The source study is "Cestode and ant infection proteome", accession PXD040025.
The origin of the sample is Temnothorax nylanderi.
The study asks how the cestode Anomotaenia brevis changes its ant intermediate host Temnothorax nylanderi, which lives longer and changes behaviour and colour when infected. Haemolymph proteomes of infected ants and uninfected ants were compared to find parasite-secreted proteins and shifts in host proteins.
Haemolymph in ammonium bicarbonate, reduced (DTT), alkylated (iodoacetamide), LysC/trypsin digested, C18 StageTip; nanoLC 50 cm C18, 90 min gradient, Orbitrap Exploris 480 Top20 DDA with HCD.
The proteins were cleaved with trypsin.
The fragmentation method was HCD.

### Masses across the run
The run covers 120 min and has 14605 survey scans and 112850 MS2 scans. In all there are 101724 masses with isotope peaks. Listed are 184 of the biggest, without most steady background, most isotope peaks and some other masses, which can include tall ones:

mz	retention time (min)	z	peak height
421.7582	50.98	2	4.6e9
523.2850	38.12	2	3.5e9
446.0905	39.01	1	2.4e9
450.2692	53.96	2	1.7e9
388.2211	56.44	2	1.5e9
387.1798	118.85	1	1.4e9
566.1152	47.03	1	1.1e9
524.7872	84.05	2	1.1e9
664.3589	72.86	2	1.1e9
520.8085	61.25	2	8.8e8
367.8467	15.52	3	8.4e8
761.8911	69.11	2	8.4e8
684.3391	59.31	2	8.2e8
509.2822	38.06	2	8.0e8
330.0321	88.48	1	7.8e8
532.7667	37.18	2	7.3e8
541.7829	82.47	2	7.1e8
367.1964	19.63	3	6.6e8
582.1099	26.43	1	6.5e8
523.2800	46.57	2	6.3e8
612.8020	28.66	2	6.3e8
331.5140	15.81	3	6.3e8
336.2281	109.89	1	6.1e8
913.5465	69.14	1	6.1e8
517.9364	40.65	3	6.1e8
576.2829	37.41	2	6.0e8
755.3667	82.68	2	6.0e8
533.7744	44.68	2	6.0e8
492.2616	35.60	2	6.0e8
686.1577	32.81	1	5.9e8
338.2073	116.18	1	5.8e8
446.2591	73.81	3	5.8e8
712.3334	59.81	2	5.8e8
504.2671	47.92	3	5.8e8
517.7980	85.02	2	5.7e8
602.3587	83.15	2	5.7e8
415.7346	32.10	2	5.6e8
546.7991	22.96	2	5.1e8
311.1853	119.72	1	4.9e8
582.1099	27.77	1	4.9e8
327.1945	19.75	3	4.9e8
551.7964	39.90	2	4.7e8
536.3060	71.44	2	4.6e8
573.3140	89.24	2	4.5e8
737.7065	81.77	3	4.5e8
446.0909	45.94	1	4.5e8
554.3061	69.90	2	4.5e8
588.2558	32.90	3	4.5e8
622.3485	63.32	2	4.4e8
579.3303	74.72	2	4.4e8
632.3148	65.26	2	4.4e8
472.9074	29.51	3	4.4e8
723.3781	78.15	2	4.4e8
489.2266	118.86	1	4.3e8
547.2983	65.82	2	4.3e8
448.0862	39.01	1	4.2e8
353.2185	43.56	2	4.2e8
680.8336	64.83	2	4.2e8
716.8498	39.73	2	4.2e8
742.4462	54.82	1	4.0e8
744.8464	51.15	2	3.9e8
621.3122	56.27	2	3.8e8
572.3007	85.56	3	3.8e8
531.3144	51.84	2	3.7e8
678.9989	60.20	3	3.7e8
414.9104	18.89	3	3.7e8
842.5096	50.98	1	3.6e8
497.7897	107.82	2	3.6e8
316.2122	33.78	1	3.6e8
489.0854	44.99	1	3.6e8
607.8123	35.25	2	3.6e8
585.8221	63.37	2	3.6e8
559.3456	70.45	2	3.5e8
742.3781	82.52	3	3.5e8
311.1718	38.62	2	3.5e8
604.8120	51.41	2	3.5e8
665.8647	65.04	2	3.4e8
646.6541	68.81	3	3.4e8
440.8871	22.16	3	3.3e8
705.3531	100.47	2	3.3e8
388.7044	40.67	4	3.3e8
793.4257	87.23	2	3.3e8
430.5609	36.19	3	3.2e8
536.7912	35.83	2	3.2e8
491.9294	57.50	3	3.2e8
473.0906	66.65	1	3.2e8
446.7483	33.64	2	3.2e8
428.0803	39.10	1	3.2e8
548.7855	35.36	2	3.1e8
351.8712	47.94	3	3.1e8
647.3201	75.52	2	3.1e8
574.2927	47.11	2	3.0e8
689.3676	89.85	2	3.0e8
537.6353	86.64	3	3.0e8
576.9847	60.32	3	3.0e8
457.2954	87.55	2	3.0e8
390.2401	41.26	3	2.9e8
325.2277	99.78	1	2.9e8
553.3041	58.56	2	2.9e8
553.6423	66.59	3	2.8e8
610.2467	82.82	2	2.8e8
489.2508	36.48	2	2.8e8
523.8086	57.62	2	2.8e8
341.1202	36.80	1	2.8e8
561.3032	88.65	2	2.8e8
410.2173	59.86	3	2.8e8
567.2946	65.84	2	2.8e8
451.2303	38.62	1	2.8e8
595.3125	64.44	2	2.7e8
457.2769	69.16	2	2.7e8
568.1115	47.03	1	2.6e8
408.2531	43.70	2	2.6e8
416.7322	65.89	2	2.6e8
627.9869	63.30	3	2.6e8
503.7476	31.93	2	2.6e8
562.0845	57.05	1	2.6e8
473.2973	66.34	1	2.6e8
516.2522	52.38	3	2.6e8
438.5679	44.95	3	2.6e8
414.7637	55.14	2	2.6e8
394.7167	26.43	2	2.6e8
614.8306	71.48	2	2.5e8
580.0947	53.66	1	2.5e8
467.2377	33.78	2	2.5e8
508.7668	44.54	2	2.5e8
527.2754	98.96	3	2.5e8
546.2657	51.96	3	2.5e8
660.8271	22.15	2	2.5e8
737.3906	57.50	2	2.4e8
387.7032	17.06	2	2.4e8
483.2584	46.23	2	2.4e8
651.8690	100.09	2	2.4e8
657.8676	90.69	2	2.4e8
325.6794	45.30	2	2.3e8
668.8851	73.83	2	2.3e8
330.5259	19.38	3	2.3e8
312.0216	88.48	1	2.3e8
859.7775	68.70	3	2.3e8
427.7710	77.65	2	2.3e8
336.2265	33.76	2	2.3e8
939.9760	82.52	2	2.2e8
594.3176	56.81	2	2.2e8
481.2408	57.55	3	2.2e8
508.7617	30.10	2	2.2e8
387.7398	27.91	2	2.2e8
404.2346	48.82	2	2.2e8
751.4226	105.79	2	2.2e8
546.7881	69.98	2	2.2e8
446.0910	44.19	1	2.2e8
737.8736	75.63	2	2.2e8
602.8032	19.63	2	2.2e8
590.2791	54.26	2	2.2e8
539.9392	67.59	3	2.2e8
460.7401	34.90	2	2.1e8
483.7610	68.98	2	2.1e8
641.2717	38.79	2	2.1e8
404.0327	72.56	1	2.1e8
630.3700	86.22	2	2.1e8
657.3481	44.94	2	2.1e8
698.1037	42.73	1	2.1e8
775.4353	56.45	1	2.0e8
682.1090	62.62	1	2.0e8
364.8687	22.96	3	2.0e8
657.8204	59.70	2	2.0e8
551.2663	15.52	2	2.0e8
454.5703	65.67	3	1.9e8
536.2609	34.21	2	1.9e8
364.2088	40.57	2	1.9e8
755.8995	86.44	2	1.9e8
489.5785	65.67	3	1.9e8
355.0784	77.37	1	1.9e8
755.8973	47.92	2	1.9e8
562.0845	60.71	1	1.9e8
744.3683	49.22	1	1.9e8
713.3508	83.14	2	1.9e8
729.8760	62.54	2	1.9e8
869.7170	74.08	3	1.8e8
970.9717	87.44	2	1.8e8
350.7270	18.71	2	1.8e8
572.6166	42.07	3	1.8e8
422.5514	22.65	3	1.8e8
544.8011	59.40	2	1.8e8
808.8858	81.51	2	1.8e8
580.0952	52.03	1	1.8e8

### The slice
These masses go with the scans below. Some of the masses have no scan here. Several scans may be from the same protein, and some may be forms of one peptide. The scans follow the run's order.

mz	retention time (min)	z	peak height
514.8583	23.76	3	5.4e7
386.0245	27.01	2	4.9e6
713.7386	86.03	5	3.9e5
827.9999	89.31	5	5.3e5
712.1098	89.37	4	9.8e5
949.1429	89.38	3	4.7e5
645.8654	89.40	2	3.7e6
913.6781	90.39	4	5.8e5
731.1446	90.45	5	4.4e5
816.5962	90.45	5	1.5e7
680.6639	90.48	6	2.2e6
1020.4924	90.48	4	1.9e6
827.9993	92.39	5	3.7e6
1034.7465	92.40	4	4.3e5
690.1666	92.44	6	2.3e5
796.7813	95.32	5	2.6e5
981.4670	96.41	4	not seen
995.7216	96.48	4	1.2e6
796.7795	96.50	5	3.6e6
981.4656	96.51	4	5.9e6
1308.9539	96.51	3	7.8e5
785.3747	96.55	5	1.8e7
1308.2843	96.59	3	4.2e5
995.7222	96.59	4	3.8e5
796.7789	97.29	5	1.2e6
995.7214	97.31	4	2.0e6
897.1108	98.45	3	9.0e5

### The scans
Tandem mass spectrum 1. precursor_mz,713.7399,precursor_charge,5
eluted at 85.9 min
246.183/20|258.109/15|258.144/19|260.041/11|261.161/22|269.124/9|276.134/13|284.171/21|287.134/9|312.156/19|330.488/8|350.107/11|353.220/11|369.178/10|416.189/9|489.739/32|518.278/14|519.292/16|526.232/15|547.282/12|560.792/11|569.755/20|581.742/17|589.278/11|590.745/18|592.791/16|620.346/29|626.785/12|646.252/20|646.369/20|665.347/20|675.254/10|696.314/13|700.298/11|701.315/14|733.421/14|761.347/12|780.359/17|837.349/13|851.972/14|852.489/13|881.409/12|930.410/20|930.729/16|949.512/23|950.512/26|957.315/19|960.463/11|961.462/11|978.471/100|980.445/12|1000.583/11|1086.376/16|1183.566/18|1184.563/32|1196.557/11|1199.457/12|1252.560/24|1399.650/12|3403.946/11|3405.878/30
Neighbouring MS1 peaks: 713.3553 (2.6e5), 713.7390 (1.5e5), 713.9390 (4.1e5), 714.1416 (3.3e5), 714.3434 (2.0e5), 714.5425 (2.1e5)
Best candidate: LFQSAVIQESGSTTHHEVDVFGGC[Carbamidomethyl]PTDFSFHK
How sure: 90%
Protein: Apolipophorins (DBV15_00558, A0A4S2KSG0, Temnothorax longispinosus)
Matched peaks:
258.144: int SAV
261.161: b2
269.124: int QSA-H2O
284.171: y2
287.134: int QSA
489.739: y8²⁺
518.278: y4
519.292: a5
547.282: b5
569.755: y9²⁺
626.785: y11²⁺
665.347: y5
700.298: y12²⁺
780.359: y6
881.409: y7
960.463: y8-H2O
961.462: y8-H2O iso1
978.471: y8
1252.560: y11

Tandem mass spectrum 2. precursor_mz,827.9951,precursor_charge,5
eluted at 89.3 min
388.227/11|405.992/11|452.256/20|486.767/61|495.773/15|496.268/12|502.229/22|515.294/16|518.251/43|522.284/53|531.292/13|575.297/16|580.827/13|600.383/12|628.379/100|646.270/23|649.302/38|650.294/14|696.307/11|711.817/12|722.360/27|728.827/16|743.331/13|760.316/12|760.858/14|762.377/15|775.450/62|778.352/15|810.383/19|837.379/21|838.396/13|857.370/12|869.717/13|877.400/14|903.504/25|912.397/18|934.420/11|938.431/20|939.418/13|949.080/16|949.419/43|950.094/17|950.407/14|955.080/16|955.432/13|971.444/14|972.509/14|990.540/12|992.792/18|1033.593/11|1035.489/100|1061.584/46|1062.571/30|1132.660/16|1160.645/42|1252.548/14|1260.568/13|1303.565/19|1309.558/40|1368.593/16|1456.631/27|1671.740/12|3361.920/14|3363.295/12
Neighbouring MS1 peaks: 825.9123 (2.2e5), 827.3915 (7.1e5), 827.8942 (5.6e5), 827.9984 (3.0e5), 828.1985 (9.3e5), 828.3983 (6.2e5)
Best candidate: RAVTSLFQSAVIQESGSTTHHEVDVFGGC[Carbamidomethyl]PTDFSFH[Carbamidomethyl]K
How sure: 70%
Protein: Apolipophorins (DBV15_00558, A0A4S2KSG0, Temnothorax longispinosus), if the peptide is right
Matched peaks:
388.227: b7²⁺
452.256: b8²⁺
486.767: b9-H2O²⁺
495.773: b9²⁺
515.294: b5
518.251: y8²⁺
522.284: b10-H2O²⁺
531.292: b10²⁺
575.297: y4
580.827: b11²⁺
600.383: a6
628.379: b6
646.270: y11-H2O²⁺
722.360: y5
728.827: y12²⁺
775.450: b7
778.352: y13²⁺
837.379: y6
903.504: b8
912.397: y24³⁺
938.431: y7
955.080: y25³⁺
972.509: b9-H2O
990.540: b9
992.792: y26³⁺
1035.489: y8
1061.584: b10
1160.645: b11
1252.548: y10
1303.565: y23²⁺
1309.558: y11
1456.631: y12

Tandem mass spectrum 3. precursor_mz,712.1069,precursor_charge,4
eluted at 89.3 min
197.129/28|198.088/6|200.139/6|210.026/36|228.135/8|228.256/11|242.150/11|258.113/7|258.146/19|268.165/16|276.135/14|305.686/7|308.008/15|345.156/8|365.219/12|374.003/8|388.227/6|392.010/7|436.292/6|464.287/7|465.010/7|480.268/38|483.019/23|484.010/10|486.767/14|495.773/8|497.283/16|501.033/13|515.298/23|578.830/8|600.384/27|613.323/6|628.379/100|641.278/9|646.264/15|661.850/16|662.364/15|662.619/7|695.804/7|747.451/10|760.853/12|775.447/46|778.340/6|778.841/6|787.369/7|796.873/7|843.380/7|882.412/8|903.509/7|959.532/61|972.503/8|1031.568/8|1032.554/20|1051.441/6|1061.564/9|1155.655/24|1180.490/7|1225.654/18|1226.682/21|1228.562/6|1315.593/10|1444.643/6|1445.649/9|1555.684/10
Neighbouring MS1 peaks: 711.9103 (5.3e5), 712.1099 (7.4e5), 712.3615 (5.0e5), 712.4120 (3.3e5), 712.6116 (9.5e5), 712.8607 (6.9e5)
Best candidate: RAVTSLFQSAVIQESGSTTHHEVDVF
How sure: 90%
Protein: Apolipophorins (DBV15_00558, A0A4S2KSG0, Temnothorax longispinosus)
Matched peaks:
258.146: b5²⁺
305.686: b6-H2O²⁺
388.227: b7²⁺
486.767: b9-H2O²⁺
495.773: b9²⁺
497.283: b5-H2O
515.298: b5
600.384: a6
628.379: b6
747.451: a7
775.447: b7
778.340: y14-NH3²⁺
778.841: y14-NH3²⁺ iso1
882.412: y7
903.509: b8
1061.564: b10
1228.562: y11
1315.593: y12
1444.643: y13
1445.649: y13 iso1
1555.684: y14-NH3

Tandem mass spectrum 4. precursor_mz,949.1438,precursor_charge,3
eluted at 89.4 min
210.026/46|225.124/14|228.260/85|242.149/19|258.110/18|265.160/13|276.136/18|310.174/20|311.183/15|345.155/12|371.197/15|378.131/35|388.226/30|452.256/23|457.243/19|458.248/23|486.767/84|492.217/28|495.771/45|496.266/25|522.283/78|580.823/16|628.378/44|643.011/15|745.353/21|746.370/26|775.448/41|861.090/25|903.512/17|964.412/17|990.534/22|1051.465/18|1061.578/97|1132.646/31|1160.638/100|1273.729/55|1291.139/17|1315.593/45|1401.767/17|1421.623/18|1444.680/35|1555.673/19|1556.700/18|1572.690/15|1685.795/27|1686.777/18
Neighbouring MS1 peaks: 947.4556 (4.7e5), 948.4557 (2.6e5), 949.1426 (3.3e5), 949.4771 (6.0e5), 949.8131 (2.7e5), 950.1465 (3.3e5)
The same neutral mass as scan 3, in a different charge state and at about the same time. The peaks in common include scan 3's b6, b7, b7²⁺, b8, b9²⁺, b10 and y12.
Best candidate: RAVTSLFQSAVIQESGSTTHHEVDVF
How sure: 90%
Protein: Apolipophorins (DBV15_00558, A0A4S2KSG0, Temnothorax longispinosus)
Matched peaks:
242.149: int IQ
258.110: int QE
265.160: y2
276.136: int FQ
388.226: b7²⁺
452.256: b8²⁺
486.767: b9-H2O²⁺
495.771: b9²⁺
522.283: b10-H2O²⁺
580.823: b11²⁺
628.378: b6
745.353: y6
775.448: b7
903.512: b8
990.534: b9
1061.578: b10
1132.646: a11
1160.638: b11
1273.729: b12
1291.139: b24²⁺
1315.593: y12
1401.767: b13
1555.673: y14-NH3
1572.690: y14
1685.795: y15

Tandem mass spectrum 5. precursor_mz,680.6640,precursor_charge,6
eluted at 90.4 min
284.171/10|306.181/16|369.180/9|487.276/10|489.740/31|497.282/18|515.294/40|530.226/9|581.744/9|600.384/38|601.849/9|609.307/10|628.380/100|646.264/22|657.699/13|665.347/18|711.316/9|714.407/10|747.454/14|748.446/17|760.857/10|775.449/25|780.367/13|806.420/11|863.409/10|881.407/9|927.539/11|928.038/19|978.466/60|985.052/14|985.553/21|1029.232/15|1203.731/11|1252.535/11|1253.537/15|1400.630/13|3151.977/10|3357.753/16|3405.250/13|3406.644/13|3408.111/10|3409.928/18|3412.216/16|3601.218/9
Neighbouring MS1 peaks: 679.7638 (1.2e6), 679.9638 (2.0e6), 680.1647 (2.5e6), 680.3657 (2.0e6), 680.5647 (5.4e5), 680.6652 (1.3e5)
Relative to scan 1, this peptide measures about 514.28 Da heavier. Recurring here: scan 1's y2, y5, y6, y7, y8, y8²⁺ and y11. Shifted by that mass: scan 1's b2 to 775.449 (b7 here).
Best candidate: RAVTSLFQSAVIQESGSTTHHEVDVFGGC[Carbamidomethyl]PTDFSFHK
How sure: 90%
Protein: Apolipophorins (DBV15_00558, A0A4S2KSG0, Temnothorax longispinosus)
Matched peaks:
284.171: y2
306.181: b6-NH3²⁺
489.740: y8²⁺
497.282: b5-H2O
515.294: b5
600.384: a6
628.380: b6
665.347: y5
747.454: a7
775.449: b7
780.367: y6
863.409: y7-H2O
881.407: y7
978.466: y8
1252.535: y11
1253.537: y11 iso1

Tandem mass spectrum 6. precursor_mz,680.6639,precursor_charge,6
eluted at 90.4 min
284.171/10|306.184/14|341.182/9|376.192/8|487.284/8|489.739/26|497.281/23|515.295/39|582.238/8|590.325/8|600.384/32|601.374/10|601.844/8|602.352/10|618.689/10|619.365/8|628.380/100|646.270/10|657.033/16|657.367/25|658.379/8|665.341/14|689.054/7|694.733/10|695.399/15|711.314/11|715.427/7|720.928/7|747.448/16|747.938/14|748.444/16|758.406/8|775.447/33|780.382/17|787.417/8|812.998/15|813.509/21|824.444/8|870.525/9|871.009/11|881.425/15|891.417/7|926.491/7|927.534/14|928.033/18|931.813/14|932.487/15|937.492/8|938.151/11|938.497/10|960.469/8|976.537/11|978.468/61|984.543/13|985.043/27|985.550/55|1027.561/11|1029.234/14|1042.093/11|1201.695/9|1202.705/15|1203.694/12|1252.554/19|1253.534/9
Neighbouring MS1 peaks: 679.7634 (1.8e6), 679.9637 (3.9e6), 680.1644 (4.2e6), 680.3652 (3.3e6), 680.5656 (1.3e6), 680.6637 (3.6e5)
Same precursor as scan 5 and at about the same time. Recurring here: scan 5's b6, b7, y2, y5, y7, y8, y8²⁺ and y11.
Best candidate: RAVTSLFQSAVIQESGSTTHHEVDVFGGC[Carbamidomethyl]PTDFSFHK
How sure: 90%
Protein: Apolipophorins (DBV15_00558, A0A4S2KSG0, Temnothorax longispinosus)
Matched peaks:
284.171: y2
306.184: b6-NH3²⁺
489.739: y8²⁺
497.281: b5-H2O
515.295: b5
600.384: a6
628.380: b6
665.341: y5
775.447: b7
881.425: y7
960.469: y8-H2O
978.468: y8
1252.554: y11

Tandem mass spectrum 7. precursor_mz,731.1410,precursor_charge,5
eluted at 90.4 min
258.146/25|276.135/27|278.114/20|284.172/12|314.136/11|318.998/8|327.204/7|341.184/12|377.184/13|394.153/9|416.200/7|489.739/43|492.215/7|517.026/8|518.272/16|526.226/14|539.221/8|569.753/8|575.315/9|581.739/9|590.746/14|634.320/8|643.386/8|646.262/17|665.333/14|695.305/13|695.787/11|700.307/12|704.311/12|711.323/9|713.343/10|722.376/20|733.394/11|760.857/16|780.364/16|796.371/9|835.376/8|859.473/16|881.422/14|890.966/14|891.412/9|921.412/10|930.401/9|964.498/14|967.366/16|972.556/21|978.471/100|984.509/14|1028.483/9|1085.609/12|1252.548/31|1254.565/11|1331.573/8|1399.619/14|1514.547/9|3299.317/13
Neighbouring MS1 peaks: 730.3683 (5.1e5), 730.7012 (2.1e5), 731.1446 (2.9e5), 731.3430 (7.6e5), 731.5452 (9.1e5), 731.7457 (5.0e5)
Relative to scan 1, this peptide measures about 87.01 Da heavier. Recurring here: that scan's y5, y6, y7, y8, y8²⁺, y9²⁺, y11 and y12²⁺.
Best candidate: SLFQSAVIQESGSTTHHEVDVFGGC[Carbamidomethyl]PTDFSFHK
How sure: 90%
Protein: Apolipophorins (DBV15_00558, A0A4S2KSG0, Temnothorax longispinosus)
Matched peaks:
258.146: int SAV
284.172: y2
314.136: int PTD
489.739: y8²⁺
518.272: y4
569.753: y9²⁺
634.320: b6
665.333: y5
695.305: int PTDFSF
700.307: y12²⁺
733.394: b7
780.364: y6
881.422: y7
921.412: y16²⁺
978.471: y8
1252.548: y11
1399.619: y12

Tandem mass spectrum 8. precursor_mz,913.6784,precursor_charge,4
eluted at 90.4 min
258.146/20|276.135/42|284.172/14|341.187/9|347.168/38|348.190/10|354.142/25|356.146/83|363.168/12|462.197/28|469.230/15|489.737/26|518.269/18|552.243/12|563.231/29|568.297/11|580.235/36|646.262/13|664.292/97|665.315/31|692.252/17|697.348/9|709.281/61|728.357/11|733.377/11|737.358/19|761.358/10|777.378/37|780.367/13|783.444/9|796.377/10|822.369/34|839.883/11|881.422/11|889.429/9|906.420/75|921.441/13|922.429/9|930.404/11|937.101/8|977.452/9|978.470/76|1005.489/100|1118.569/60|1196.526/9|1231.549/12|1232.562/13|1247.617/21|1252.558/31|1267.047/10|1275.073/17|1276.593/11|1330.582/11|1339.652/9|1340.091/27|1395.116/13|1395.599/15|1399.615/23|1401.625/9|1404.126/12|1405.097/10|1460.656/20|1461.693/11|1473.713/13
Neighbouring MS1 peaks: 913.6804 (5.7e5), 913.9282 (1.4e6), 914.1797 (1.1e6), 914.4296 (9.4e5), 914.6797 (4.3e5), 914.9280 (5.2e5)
Same neutral mass as scan 7, in a different charge state and at about the same time. The peaks in common include that scan's y2, y4, y6, y7, y8, y8²⁺, y11 and y12.
Best candidate: SLFQSAVIQESGSTTHHEVDVFGGC[Carbamidomethyl]PTDFSFHK
How sure: 90%
Protein: Apolipophorins (DBV15_00558, A0A4S2KSG0, Temnothorax longispinosus)
Matched peaks:
258.146: int SAV
284.172: y2
348.190: b3
363.168: int FQS
489.737: y8²⁺
518.269: y4
733.377: b7
780.367: y6
881.422: y7
978.470: y8
1231.549: y22²⁺
1247.617: b12
1252.558: y11
1275.073: y23²⁺
1330.582: y24-H2O²⁺
1395.116: y25-NH3²⁺
1399.615: y12

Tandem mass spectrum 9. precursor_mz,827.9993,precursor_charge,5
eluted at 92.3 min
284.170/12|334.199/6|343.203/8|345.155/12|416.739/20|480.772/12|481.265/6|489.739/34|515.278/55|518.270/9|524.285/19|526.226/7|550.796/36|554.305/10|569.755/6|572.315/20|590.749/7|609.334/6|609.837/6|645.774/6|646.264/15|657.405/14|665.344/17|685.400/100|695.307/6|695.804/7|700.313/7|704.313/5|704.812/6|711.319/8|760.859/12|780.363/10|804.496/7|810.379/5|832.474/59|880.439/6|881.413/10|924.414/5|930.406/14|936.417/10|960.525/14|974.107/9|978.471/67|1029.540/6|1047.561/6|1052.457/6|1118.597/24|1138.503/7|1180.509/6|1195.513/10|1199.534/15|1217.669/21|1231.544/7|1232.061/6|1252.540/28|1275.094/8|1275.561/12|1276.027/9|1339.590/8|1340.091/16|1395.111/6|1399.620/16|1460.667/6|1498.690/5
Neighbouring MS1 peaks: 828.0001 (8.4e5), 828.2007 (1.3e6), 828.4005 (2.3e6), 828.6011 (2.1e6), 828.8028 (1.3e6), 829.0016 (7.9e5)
Relative to scan 5, this peptide measures about 57.02 Da heavier. Shared peaks include scan 5's y2, y5, y6, y7, y8, y8²⁺ and y11. Shifted by that mass: that scan's b5 to 572.315, b6 to 685.400, b7 to 832.474.
Best candidate: [Carbamidomethyl]-RAVTSLFQSAVIQESGSTTHHEVDVFGGC[Carbamidomethyl]PTDFSFHK
How sure: 75%
Protein: Apolipophorins (DBV15_00558, A0A4S2KSG0, Temnothorax longispinosus), if the peptide is right
Matched peaks:
284.170: y2
334.199: b6-H2O²⁺
343.203: b6²⁺
416.739: b7²⁺
480.772: b8²⁺
489.739: y8²⁺
515.278: b9-H2O²⁺
518.270: y4
524.285: b9²⁺
550.796: b10-H2O²⁺
554.305: b5-H2O
569.755: y9²⁺
572.315: b5
609.334: b11²⁺
609.837: b11²⁺ iso1
657.405: a6
665.344: y5
685.400: b6
695.307: int PTDFSF
700.313: y12²⁺
780.363: y6
832.474: b7
881.413: y7
960.525: b8
978.471: y8
1029.540: b9-H2O
1047.561: b9
1118.597: b10
1138.503: y9
1195.513: y10
1217.669: b11
1231.544: y22²⁺
1252.540: y11
1339.590: y24²⁺
1340.091: y24²⁺ iso1
1395.111: y25-NH3²⁺
1399.620: y12
1498.690: y13

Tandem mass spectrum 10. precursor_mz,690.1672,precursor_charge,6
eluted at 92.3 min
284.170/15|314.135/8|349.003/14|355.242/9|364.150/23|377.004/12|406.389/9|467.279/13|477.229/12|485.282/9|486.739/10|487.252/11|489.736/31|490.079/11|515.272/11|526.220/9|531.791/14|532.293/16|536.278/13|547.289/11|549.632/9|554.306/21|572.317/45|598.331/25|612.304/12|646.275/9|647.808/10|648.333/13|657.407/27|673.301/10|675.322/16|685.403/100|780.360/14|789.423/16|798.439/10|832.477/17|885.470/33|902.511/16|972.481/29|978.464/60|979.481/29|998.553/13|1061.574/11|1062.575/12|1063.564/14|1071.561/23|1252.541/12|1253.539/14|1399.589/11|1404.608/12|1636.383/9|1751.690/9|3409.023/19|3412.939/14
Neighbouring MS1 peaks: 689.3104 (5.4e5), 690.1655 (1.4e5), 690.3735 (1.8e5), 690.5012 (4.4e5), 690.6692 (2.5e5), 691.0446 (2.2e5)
Best candidate: [Carbamidomethyl]-RAVTSLFQSAVIQESGSTTHHEVDVFGGC[Carbamidomethyl]PTDFSFHK
How sure: 40%
Protein: Apolipophorins (DBV15_00558, A0A4S2KSG0, Temnothorax longispinosus), if the peptide is right
Matched peaks:
284.170: y2
314.135: int PTD
364.150: int TDF
467.279: b4-H2O
485.282: b4
489.736: y8²⁺
515.272: b9-H2O²⁺
554.306: b5-H2O
572.317: b5
657.407: a6
685.403: b6
780.360: y6
832.477: b7
978.464: y8
1252.541: y11
1253.539: y11 iso1
1399.589: y12

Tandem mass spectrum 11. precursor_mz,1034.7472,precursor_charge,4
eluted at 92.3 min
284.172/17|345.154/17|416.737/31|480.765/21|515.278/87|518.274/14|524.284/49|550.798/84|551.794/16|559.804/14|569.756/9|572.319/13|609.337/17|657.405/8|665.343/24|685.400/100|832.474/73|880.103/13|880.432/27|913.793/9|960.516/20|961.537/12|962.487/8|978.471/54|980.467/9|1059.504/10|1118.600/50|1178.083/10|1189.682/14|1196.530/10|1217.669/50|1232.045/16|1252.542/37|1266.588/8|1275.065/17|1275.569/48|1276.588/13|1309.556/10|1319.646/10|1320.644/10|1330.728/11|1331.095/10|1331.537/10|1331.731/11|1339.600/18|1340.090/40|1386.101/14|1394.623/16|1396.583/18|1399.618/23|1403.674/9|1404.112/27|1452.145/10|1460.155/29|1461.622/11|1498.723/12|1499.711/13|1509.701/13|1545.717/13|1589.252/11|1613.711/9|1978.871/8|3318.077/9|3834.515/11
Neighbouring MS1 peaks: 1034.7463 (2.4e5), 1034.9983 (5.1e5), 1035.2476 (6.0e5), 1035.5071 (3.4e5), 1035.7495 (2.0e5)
Compared with scan 5, the neutral mass is about 57.02 Da heavier. Recurring here: scan 5's y2, y5, y8 and y11. Moved by the same mass: that scan's b5 to 572.319, b6 to 685.400, b7 to 832.474.
Best candidate: [Carbamidomethyl]-RAVTSLFQSAVIQESGSTTHHEVDVFGGC[Carbamidomethyl]PTDFSFHK
How sure: 60%
Protein: Apolipophorins (DBV15_00558, A0A4S2KSG0, Temnothorax longispinosus), if the peptide is right
Matched peaks:
284.172: y2
416.737: b7²⁺
480.765: b8²⁺
515.278: b9-H2O²⁺
518.274: y4
524.284: b9²⁺
550.798: b10-H2O²⁺
559.804: b10²⁺
569.756: y9²⁺
572.319: b5
609.337: b11²⁺
657.405: a6
665.343: y5
685.400: b6
832.474: b7
880.103: b24³⁺
880.432: b24³⁺ iso1
960.516: b8
978.471: y8
1118.600: b10
1217.669: b11
1252.542: y11
1275.065: y23²⁺
1275.569: y23²⁺ iso1
1319.646: b24²⁺
1339.600: y24²⁺
1340.090: y24²⁺ iso1
1394.623: y25-H2O²⁺
1399.618: y12
1460.155: y26²⁺
1509.701: y27²⁺
1613.711: y14
1978.871: y17

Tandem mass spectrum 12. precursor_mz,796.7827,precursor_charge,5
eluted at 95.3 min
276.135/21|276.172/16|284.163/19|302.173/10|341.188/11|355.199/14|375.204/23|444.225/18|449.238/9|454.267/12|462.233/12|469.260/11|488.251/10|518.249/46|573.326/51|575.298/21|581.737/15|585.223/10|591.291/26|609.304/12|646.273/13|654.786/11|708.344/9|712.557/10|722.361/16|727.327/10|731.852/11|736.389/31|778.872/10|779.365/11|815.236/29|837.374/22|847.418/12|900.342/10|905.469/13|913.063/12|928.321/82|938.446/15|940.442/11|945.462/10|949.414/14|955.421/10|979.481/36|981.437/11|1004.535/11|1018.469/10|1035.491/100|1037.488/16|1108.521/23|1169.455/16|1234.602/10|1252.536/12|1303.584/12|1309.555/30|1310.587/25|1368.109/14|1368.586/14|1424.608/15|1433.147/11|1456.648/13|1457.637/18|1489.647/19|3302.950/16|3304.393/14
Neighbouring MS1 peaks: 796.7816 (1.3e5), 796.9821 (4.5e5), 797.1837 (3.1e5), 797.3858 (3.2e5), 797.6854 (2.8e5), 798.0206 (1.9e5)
Best candidate: AVTSLFQSAVIQESGSTTHHEVDVFGGC[Carbamidomethyl]PTDFSFH[Carbamidomethyl]K
How sure: 40%
Protein: Apolipophorins (DBV15_00558, A0A4S2KSG0, Temnothorax longispinosus), if the peptide is right
Matched peaks:
284.163: int TSL-H2O
302.173: int TSL
341.188: y2
449.238: int TSLF
454.267: b5-H2O
518.249: y8²⁺
575.298: y4
646.273: y11-H2O²⁺
722.361: y5
837.374: y6
905.469: b9
938.446: y7
1004.535: b10
1018.469: y17²⁺
1035.491: y8
1252.536: y10
1303.584: y23²⁺
1309.555: y11
1368.109: y24²⁺
1456.648: y12

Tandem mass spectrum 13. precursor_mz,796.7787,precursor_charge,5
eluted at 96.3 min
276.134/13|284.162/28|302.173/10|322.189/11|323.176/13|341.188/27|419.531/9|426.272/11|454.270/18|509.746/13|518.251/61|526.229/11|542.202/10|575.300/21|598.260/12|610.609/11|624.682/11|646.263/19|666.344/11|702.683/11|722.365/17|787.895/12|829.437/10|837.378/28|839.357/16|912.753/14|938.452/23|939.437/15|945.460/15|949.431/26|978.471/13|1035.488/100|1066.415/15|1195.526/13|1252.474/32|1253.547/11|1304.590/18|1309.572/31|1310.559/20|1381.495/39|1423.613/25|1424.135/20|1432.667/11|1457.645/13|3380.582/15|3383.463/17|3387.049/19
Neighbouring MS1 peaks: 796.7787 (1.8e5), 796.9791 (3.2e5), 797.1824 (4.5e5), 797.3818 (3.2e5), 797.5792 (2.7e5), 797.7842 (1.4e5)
Best candidate: AVTSLFQSAVIQESGSTTHHEVDVFGGC[Carbamidomethyl]PTDFSFH[Carbamidomethyl]K
How sure: 35%
Protein: Apolipophorins (DBV15_00558, A0A4S2KSG0, Temnothorax longispinosus), if the peptide is right
Matched peaks:
276.134: int FQ
284.162: int TSL-H2O
302.173: int TSL
341.188: y2
454.270: b5-H2O
518.251: y8²⁺
575.300: y4
598.260: y9²⁺
722.365: y5
837.378: y6
938.452: y7
1035.488: y8
1195.526: y9
1309.572: y11
1423.613: y25-NH3²⁺

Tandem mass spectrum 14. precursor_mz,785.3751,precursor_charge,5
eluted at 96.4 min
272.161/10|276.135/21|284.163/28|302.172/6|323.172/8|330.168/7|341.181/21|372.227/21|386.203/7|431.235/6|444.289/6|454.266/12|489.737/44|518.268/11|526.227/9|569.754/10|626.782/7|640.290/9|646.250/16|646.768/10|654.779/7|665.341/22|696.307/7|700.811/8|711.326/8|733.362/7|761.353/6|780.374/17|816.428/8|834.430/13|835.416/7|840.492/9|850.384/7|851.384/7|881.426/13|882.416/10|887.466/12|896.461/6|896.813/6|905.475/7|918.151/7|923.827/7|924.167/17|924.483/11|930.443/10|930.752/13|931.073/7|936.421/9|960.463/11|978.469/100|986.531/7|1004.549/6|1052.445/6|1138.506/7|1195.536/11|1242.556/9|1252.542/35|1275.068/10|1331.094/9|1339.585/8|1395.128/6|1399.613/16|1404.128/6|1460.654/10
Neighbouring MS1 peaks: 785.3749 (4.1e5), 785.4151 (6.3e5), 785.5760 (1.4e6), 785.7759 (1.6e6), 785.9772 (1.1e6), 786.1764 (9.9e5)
Against scan 6, the neutral mass is about 156.10 Da lighter. Recurring here: that scan's y5, y7, y8, y8²⁺ and y11.
Best candidate: AVTSLFQSAVIQESGSTTHHEVDVFGGC[Carbamidomethyl]PTDFSFHK
How sure: 90%
Protein: Apolipophorins (DBV15_00558, A0A4S2KSG0, Temnothorax longispinosus)
Matched peaks:
272.161: b3
276.135: int FQ
284.163: int TSL-H2O
302.172: int TSL
341.181: b4-H2O
386.203: int QSAV
431.235: y3
454.266: b5-H2O
489.737: y8²⁺
518.268: y4
569.754: y9²⁺
626.782: y11²⁺
665.341: y5
780.374: y6
816.428: b8-H2O
834.430: b8
850.384: y23³⁺
881.426: y7
887.466: b9-H2O
905.475: b9
960.463: y8-H2O
978.469: y8
986.531: b10-H2O
1004.549: b10
1138.506: y9
1195.536: y10
1252.542: y11
1275.068: y23²⁺
1331.094: y24-NH3²⁺
1339.585: y24²⁺
1399.613: y12

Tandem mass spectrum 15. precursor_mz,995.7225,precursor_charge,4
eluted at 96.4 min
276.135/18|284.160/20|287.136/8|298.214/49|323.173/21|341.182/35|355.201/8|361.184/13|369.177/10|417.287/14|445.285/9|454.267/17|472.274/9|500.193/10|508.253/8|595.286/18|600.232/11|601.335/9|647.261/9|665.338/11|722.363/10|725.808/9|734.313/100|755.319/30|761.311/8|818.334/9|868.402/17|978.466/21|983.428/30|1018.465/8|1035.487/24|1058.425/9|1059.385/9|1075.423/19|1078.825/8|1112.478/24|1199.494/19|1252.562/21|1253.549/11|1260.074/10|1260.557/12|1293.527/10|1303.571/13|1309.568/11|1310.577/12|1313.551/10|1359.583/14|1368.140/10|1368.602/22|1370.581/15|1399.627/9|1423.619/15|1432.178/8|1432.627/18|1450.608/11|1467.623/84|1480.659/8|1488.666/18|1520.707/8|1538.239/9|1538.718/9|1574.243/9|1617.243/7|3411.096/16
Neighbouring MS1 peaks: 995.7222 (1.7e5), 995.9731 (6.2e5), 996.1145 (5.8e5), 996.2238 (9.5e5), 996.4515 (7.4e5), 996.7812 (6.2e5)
Best candidate: AVTSLFQSAVIQESGSTTHHEVDVFGGC[Carbamidomethyl]PTDFSFH[Carbamidomethyl]K
How sure: 20%
Alternative assignments: AVTSLFQSAVIQESGSTTHH[Carbamidomethyl]EVDVFGGC[Carbamidomethyl]PTDFSFHK (10%)
Localization is not certain.
Protein: Apolipophorins (DBV15_00558, A0A4S2KSG0, Temnothorax longispinosus), if the peptide is right
Matched peaks (best match):
287.136: int QSA
341.182: b4-H2O
454.267: b5-H2O
472.274: b5
601.335: b6-H2O
722.363: y5
1018.465: y17²⁺
1035.487: y8
1252.562: y10
1260.074: y22²⁺
1303.571: y23²⁺
1309.568: y11
1310.577: y11 iso1
1359.583: y24-NH3²⁺
1423.619: y25-NH3²⁺
1488.666: y26²⁺
1617.243: y29²⁺

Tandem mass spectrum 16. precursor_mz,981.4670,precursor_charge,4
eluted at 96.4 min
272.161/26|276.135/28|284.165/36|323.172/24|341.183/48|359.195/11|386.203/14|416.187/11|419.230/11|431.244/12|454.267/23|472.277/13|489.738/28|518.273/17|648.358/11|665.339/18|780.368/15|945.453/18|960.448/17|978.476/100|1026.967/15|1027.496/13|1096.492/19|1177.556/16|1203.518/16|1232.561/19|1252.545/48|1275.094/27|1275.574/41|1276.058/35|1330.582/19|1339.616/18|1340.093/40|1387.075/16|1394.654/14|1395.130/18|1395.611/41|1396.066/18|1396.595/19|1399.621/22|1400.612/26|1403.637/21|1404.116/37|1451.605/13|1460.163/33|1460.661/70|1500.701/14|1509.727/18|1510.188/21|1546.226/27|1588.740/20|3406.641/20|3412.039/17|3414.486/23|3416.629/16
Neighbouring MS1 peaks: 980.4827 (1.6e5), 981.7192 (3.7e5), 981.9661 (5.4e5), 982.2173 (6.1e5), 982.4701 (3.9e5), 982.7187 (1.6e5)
Same neutral mass as scan 14, in a different charge state and at about the same time. Recurring here: scan 14's y3, y4, y5, y6, y8, y8²⁺, y11 and y12.
Best candidate: AVTSLFQSAVIQESGSTTHHEVDVFGGC[Carbamidomethyl]PTDFSFHK
How sure: 90%
Protein: Apolipophorins (DBV15_00558, A0A4S2KSG0, Temnothorax longispinosus)
Matched peaks:
272.161: b3
341.183: b4-H2O
359.195: b4
386.203: int QSAV
431.244: y3
454.267: b5-H2O
472.277: b5
489.738: y8²⁺
518.273: y4
665.339: y5
780.368: y6
960.448: y8-H2O
978.476: y8
1252.545: y11
1330.582: y24-H2O²⁺
1399.621: y12
1400.612: y12 iso1
1403.637: y25²⁺
1460.163: y26²⁺
1460.661: y26²⁺ iso1
1500.701: y27-H2O²⁺
1588.740: y29²⁺

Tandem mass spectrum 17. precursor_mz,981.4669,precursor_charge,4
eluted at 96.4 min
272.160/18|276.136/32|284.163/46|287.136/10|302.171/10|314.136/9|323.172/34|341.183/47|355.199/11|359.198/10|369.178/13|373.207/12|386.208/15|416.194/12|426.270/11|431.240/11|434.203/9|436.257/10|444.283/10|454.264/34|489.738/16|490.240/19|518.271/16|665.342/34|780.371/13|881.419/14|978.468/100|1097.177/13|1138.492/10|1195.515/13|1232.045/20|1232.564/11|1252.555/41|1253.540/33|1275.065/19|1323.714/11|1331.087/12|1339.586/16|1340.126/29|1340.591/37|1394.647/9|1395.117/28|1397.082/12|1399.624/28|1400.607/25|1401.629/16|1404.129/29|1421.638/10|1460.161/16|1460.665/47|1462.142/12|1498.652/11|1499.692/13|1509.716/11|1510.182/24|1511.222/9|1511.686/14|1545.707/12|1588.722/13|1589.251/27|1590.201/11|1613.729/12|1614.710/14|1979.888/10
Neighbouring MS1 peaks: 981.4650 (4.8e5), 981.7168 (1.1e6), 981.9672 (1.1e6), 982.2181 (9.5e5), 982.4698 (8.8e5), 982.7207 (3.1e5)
The same precursor as scan 16 and at about the same time. Recurring here: scan 16's y5, y6, y8, y8²⁺, y11, y12, y26²⁺ and y29²⁺.
Best candidate: AVTSLFQSAVIQESGSTTHHEVDVFGGC[Carbamidomethyl]PTDFSFHK
How sure: 99%
Protein: Apolipophorins (DBV15_00558, A0A4S2KSG0, Temnothorax longispinosus)
Matched peaks:
272.160: b3
276.136: int FQ
284.163: int TSL-H2O
287.136: int QSA
302.171: int TSL
314.136: int PTD
341.183: b4-H2O
359.198: b4
431.240: y3
434.203: int FQSA
454.264: b5-H2O
489.738: y8²⁺
490.240: y8²⁺ iso1
518.271: y4
665.342: y5
780.371: y6
881.419: y7
978.468: y8
1138.492: y9
1195.515: y10
1252.555: y11
1275.065: y23²⁺
1331.087: y24-NH3²⁺
1339.586: y24²⁺
1395.117: y25-NH3²⁺
1399.624: y12
1460.161: y26²⁺
1460.665: y26²⁺ iso1
1498.652: y13
1509.716: y27²⁺
1588.722: y29²⁺
1613.729: y14

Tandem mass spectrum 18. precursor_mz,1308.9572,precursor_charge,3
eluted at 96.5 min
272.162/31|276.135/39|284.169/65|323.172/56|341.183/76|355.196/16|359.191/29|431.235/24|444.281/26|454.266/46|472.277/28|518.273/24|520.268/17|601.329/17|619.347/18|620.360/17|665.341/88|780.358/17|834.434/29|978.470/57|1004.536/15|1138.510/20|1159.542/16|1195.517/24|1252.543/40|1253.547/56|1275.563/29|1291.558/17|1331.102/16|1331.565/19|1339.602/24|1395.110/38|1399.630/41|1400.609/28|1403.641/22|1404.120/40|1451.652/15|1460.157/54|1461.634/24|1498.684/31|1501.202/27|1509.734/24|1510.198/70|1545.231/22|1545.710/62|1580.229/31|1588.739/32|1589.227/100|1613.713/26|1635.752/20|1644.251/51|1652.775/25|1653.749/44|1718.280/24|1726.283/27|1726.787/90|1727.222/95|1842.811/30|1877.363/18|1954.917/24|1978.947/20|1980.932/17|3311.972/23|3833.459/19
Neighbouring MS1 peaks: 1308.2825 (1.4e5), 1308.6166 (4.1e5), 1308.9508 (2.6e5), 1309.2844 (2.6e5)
Best candidate: AVTSLFQSAVIQESGSTTHHEVDVFGGC[Carbamidomethyl]PTDFSFHK via the M+2 peak
How sure: 80%
Alternative assignments: AVTSLFQSAVIQ[Deamidated]ESGSTTHHEVDVFGGC[Carbamidomethyl]PTDFSFHK via the M+1 peak (20%)
The extra dalton could be deamidation or an isotope peak.
Protein: Apolipophorins (DBV15_00558, A0A4S2KSG0, Temnothorax longispinosus)
Matched peaks (best match):
272.162: b3
276.135: int FQ
284.169: y2
341.183: b4-H2O
359.191: b4
431.235: y3
444.281: a5
454.266: b5-H2O
472.277: b5
518.273: y4
601.329: b6-H2O
619.347: b6
665.341: y5
780.358: y6
834.434: b8
978.470: y8
1004.536: b10
1138.510: y9
1195.517: y10
1252.543: y11
1253.547: y11 iso1
1339.602: y24²⁺
1395.110: y25-NH3²⁺
1399.630: y12
1451.652: y26-NH3²⁺
1460.157: y26²⁺
1498.684: y13
1501.202: y27-NH3²⁺
1545.231: y28²⁺
1580.229: y29-NH3²⁺
1588.739: y29²⁺
1589.227: y29²⁺ iso1
1613.713: y14
1644.251: y30-NH3²⁺
1652.775: y30²⁺
1726.283: y31²⁺
1726.787: y31²⁺ iso1

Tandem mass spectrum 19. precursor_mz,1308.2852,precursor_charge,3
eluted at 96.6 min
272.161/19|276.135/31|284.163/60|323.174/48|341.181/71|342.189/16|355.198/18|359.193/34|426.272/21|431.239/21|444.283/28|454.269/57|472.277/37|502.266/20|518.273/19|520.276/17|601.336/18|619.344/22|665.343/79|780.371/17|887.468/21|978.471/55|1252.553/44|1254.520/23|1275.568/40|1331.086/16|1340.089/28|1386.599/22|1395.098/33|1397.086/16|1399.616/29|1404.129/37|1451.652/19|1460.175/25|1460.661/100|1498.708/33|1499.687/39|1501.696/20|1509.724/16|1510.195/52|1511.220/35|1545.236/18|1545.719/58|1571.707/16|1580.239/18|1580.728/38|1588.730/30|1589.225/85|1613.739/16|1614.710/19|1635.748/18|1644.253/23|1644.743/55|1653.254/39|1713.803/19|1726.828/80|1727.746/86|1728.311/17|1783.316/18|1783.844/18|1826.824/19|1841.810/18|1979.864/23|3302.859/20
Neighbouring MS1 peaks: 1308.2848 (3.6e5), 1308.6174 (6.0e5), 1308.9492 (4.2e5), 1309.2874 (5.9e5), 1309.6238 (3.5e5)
Same neutral mass as scan 17, at another charge and at about the same time. Recurring here: scan 17's y4, y5, y6, y8, y11, y12, y26²⁺ and y29²⁺.
Best candidate: AVTSLFQSAVIQESGSTTHHEVDVFGGC[Carbamidomethyl]PTDFSFHK
How sure: 90%
Protein: Apolipophorins (DBV15_00558, A0A4S2KSG0, Temnothorax longispinosus)
Matched peaks:
272.161: b3
341.181: b4-H2O
359.193: b4
431.239: y3
444.283: a5
454.269: b5-H2O
472.277: b5
518.273: y4
601.336: b6-H2O
619.344: b6
665.343: y5
780.371: y6
887.468: b9-H2O
978.471: y8
1252.553: y11
1331.086: y24-NH3²⁺
1395.098: y25-NH3²⁺
1399.616: y12
1451.652: y26-NH3²⁺
1460.175: y26²⁺
1498.708: y13
1545.236: y28²⁺
1580.239: y29-NH3²⁺
1580.728: y29-NH3²⁺ iso1
1588.730: y29²⁺
1589.225: y29²⁺ iso1
1644.253: y30-NH3²⁺
1644.743: y30-NH3²⁺ iso1
1841.810: y16

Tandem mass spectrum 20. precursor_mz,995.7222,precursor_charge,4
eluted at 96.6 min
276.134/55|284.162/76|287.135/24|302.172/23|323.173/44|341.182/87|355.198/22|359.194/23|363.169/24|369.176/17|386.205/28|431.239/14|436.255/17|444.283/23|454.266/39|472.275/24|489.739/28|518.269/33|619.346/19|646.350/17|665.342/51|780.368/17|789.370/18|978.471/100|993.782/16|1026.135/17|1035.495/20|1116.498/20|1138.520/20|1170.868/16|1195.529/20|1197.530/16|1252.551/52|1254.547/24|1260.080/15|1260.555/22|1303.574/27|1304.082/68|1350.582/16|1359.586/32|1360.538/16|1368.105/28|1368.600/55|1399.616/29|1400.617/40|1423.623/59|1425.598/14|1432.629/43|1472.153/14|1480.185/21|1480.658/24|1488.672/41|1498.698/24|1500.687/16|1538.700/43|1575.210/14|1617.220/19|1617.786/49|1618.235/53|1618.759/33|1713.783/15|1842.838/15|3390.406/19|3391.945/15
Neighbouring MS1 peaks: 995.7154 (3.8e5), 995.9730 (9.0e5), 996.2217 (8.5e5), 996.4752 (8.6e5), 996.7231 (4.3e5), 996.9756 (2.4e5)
Best candidate: AVTSLFQSAVIQESGSTTHH[Carbamidomethyl]EVDVFGGC[Carbamidomethyl]PTDFSFHK
How sure: 30%
Alternative assignments: AVTSLFQSAVIQESGSTTH[Carbamidomethyl]HEVDVFGGC[Carbamidomethyl]PTDFSFHK (30%); AVTSLFQSAVIQESGSTTHHE[Carbamidomethyl]VDVFGGC[Carbamidomethyl]PTDFSFHK (5%)
Localization is not certain.
Protein: Apolipophorins (DBV15_00558, A0A4S2KSG0, Temnothorax longispinosus), if the peptide is right
Matched peaks (best match):
276.134: int FQ
284.162: int TSL-H2O
287.135: int QSA
302.172: int TSL
341.182: b4-H2O
359.194: b4
363.169: int FQS
386.205: int QSAV
431.239: y3
444.283: a5
454.266: b5-H2O
472.275: b5
489.739: y8²⁺
518.269: y4
619.346: b6
665.342: y5
780.368: y6
978.471: y8
1138.520: y9
1195.529: y10
1252.551: y11
1260.080: y22²⁺
1303.574: y23²⁺
1304.082: y23²⁺ iso1
1359.586: y24-NH3²⁺
1368.105: y24²⁺
1368.600: y24²⁺ iso1
1399.616: y12
1400.617: y12 iso1
1423.623: y25-NH3²⁺
1480.658: y13-H2O
1488.672: y26²⁺
1498.698: y13
1617.220: y29²⁺

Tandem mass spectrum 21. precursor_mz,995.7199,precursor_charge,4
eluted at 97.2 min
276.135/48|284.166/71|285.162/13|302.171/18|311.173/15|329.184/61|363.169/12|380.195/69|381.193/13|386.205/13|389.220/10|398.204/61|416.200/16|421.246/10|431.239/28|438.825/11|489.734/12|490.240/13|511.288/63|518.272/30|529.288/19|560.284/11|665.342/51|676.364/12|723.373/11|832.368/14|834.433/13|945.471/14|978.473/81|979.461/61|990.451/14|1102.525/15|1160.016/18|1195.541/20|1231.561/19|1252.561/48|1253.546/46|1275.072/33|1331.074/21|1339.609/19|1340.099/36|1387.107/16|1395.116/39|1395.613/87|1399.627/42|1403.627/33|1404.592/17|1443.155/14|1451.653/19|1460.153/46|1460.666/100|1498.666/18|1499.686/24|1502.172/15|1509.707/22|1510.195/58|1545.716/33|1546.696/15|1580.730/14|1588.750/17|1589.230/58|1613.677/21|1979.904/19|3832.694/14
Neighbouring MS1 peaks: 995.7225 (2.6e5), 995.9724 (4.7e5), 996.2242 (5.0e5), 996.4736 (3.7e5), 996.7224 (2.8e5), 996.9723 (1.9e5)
Against scan 14, this peptide measures about 57.01 Da heavier. Shared peaks include scan 14's y5, y8, y8²⁺, y10, y11, y12, y23²⁺ and y24²⁺.
Best candidate: [Carbamidomethyl]-AVTSLFQSAVIQESGSTTHHEVDVFGGC[Carbamidomethyl]PTDFSFHK
How sure: 65%
Protein: Apolipophorins (DBV15_00558, A0A4S2KSG0, Temnothorax longispinosus), if the peptide is right
Matched peaks:
276.135: int FQ
302.171: int TSL
311.173: b3-H2O
329.184: b3
363.169: int FQS
386.205: int QSAV
389.220: int LFQ
398.204: b4-H2O
431.239: y3
489.734: y8²⁺
490.240: y8²⁺ iso1
511.288: b5-H2O
518.272: y4
529.288: b5
665.342: y5
676.364: b6
945.471: b9-NH3
978.473: y8
1195.541: y10
1231.561: y22²⁺
1252.561: y11
1275.072: y23²⁺
1331.074: y24-NH3²⁺
1339.609: y24²⁺
1340.099: y24²⁺ iso1
1395.116: y25-NH3²⁺
1395.613: y25-NH3²⁺ iso1
1399.627: y12
1403.627: y25²⁺
1451.653: y26-NH3²⁺
1460.153: y26²⁺
1460.666: y26²⁺ iso1
1498.666: y13
1509.707: y27²⁺
1588.750: y29²⁺
1613.677: y14

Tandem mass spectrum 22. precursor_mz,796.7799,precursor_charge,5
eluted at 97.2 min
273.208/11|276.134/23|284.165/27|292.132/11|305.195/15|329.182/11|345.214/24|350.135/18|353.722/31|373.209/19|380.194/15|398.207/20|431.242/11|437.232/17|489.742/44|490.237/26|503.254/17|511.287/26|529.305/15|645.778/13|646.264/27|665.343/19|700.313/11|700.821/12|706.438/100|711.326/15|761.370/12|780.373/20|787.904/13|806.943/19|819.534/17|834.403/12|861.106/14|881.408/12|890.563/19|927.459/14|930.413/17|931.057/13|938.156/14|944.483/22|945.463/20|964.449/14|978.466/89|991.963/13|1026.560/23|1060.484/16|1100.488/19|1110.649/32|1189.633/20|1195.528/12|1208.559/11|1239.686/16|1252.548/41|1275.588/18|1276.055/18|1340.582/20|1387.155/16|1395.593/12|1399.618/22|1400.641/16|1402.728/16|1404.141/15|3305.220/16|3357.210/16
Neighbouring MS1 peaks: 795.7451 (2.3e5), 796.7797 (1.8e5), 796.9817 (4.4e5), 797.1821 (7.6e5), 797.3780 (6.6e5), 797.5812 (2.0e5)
Best candidate: [Carbamidomethyl]-AVTSLFQSAVIQESGSTTHHEVDVFGGC[Carbamidomethyl]PTDFSFHK
How sure: 40%
Protein: Apolipophorins (DBV15_00558, A0A4S2KSG0, Temnothorax longispinosus), if the peptide is right
Matched peaks:
329.182: b3
350.135: int DFS
398.207: b4-H2O
431.242: y3
489.742: y8²⁺
511.287: b5-H2O
529.305: b5
665.343: y5
700.313: y12²⁺
700.821: y12²⁺ iso1
780.373: y6
861.106: b24³⁺
881.408: y7
944.483: b9-H2O
945.463: b9-NH3
978.466: y8
1100.488: y19-NH3²⁺
1195.528: y10
1252.548: y11
1399.618: y12

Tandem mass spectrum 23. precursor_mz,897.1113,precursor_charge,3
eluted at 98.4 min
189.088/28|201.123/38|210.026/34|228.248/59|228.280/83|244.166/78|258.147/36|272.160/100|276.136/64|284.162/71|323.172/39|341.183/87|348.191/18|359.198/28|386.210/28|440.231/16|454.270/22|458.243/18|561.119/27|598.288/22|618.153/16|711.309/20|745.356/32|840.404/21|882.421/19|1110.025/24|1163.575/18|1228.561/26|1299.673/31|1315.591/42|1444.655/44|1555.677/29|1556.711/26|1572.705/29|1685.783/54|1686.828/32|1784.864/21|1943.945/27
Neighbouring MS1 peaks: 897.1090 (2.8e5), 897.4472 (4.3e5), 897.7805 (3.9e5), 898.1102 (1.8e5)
Compared with scan 3, this peptide measures about 156.09 Da lighter. The peaks in common include that scan's y7, y11, y12 and y13.
Best candidate: AVTSLFQSAVIQESGSTTHHEVDVF
How sure: 90%
Protein: Apolipophorins (DBV15_00558, A0A4S2KSG0, Temnothorax longispinosus)
Matched peaks:
189.088: int TS
201.123: int VT
244.166: a3
258.147: int SAV
272.160: b3
276.136: int FQ
341.183: b4-H2O
348.191: int SLF
359.198: b4
454.270: b5-H2O
745.356: y6
882.421: y7
1228.561: y11
1315.591: y12
1444.655: y13
1555.677: y14-NH3
1572.705: y14
1685.783: y15
1784.864: y16

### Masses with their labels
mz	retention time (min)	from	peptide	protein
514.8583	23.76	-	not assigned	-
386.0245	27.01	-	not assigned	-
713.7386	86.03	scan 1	LFQSAVIQESGSTTHHEVDVFGGC[Carbamidomethyl]PTDFSFHK	Apolipophorins (A0A4S2KSG0)
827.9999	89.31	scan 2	RAVTSLFQSAVIQESGSTTHHEVDVFGGC[Carbamidomethyl]PTDFSFH[Carbamidomethyl]K (uncertain)	Apolipophorins (A0A4S2KSG0), if the peptide is right
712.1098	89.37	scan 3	RAVTSLFQSAVIQESGSTTHHEVDVF	Apolipophorins (A0A4S2KSG0)
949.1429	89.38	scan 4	RAVTSLFQSAVIQESGSTTHHEVDVF	Apolipophorins (A0A4S2KSG0)
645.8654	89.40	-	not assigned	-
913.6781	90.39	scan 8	SLFQSAVIQESGSTTHHEVDVFGGC[Carbamidomethyl]PTDFSFHK	Apolipophorins (A0A4S2KSG0)
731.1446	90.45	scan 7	SLFQSAVIQESGSTTHHEVDVFGGC[Carbamidomethyl]PTDFSFHK	Apolipophorins (A0A4S2KSG0)
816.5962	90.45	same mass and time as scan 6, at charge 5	RAVTSLFQSAVIQESGSTTHHEVDVFGGC[Carbamidomethyl]PTDFSFHK	Apolipophorins (A0A4S2KSG0)
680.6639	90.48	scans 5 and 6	RAVTSLFQSAVIQESGSTTHHEVDVFGGC[Carbamidomethyl]PTDFSFHK	Apolipophorins (A0A4S2KSG0)
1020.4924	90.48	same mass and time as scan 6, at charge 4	RAVTSLFQSAVIQESGSTTHHEVDVFGGC[Carbamidomethyl]PTDFSFHK	Apolipophorins (A0A4S2KSG0)
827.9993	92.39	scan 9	[Carbamidomethyl]-RAVTSLFQSAVIQESGSTTHHEVDVFGGC[Carbamidomethyl]PTDFSFHK (uncertain)	Apolipophorins (A0A4S2KSG0), if the peptide is right
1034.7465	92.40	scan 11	[Carbamidomethyl]-RAVTSLFQSAVIQESGSTTHHEVDVFGGC[Carbamidomethyl]PTDFSFHK (uncertain)	Apolipophorins (A0A4S2KSG0), if the peptide is right
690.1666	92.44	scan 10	[Carbamidomethyl]-RAVTSLFQSAVIQESGSTTHHEVDVFGGC[Carbamidomethyl]PTDFSFHK (only a guess)	Apolipophorins (A0A4S2KSG0), if the peptide is right
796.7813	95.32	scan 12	AVTSLFQSAVIQESGSTTHHEVDVFGGC[Carbamidomethyl]PTDFSFH[Carbamidomethyl]K (only a guess)	Apolipophorins (A0A4S2KSG0), if the peptide is right
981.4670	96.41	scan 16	AVTSLFQSAVIQESGSTTHHEVDVFGGC[Carbamidomethyl]PTDFSFHK	Apolipophorins (A0A4S2KSG0)
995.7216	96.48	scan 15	AVTSLFQSAVIQESGSTTHHEVDVFGGC[Carbamidomethyl]PTDFSFH[Carbamidomethyl]K (only a guess)	Apolipophorins (A0A4S2KSG0), if the peptide is right
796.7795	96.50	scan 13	AVTSLFQSAVIQESGSTTHHEVDVFGGC[Carbamidomethyl]PTDFSFH[Carbamidomethyl]K (only a guess)	Apolipophorins (A0A4S2KSG0), if the peptide is right
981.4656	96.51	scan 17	AVTSLFQSAVIQESGSTTHHEVDVFGGC[Carbamidomethyl]PTDFSFHK	Apolipophorins (A0A4S2KSG0)
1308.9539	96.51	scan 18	AVTSLFQSAVIQESGSTTHHEVDVFGGC[Carbamidomethyl]PTDFSFHK via the M+2 peak (uncertain)	Apolipophorins (A0A4S2KSG0)
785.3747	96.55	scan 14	AVTSLFQSAVIQESGSTTHHEVDVFGGC[Carbamidomethyl]PTDFSFHK	Apolipophorins (A0A4S2KSG0)
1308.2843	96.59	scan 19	AVTSLFQSAVIQESGSTTHHEVDVFGGC[Carbamidomethyl]PTDFSFHK	Apolipophorins (A0A4S2KSG0)
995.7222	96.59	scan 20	AVTSLFQSAVIQESGSTTHH[Carbamidomethyl]EVDVFGGC[Carbamidomethyl]PTDFSFHK (only a guess)	Apolipophorins (A0A4S2KSG0), if the peptide is right
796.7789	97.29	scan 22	[Carbamidomethyl]-AVTSLFQSAVIQESGSTTHHEVDVFGGC[Carbamidomethyl]PTDFSFHK (only a guess)	Apolipophorins (A0A4S2KSG0), if the peptide is right
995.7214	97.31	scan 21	[Carbamidomethyl]-AVTSLFQSAVIQESGSTTHHEVDVFGGC[Carbamidomethyl]PTDFSFHK (uncertain)	Apolipophorins (A0A4S2KSG0), if the peptide is right
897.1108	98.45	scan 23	AVTSLFQSAVIQESGSTTHHEVDVF	Apolipophorins (A0A4S2KSG0)

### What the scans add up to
- Scans 1, 3, 4, 5, 6, 7, 8, 14, 16, 17, 18, 19 and 23: 6 peptides of Apolipophorins (DBV15_00558, A0A4S2KSG0, Temnothorax longispinosus). These scans cover residues 188-224 of its 3437 residues. Scans 2, 9, 10, 11, 12, 13, 15, 20, 21 and 22 may belong here too.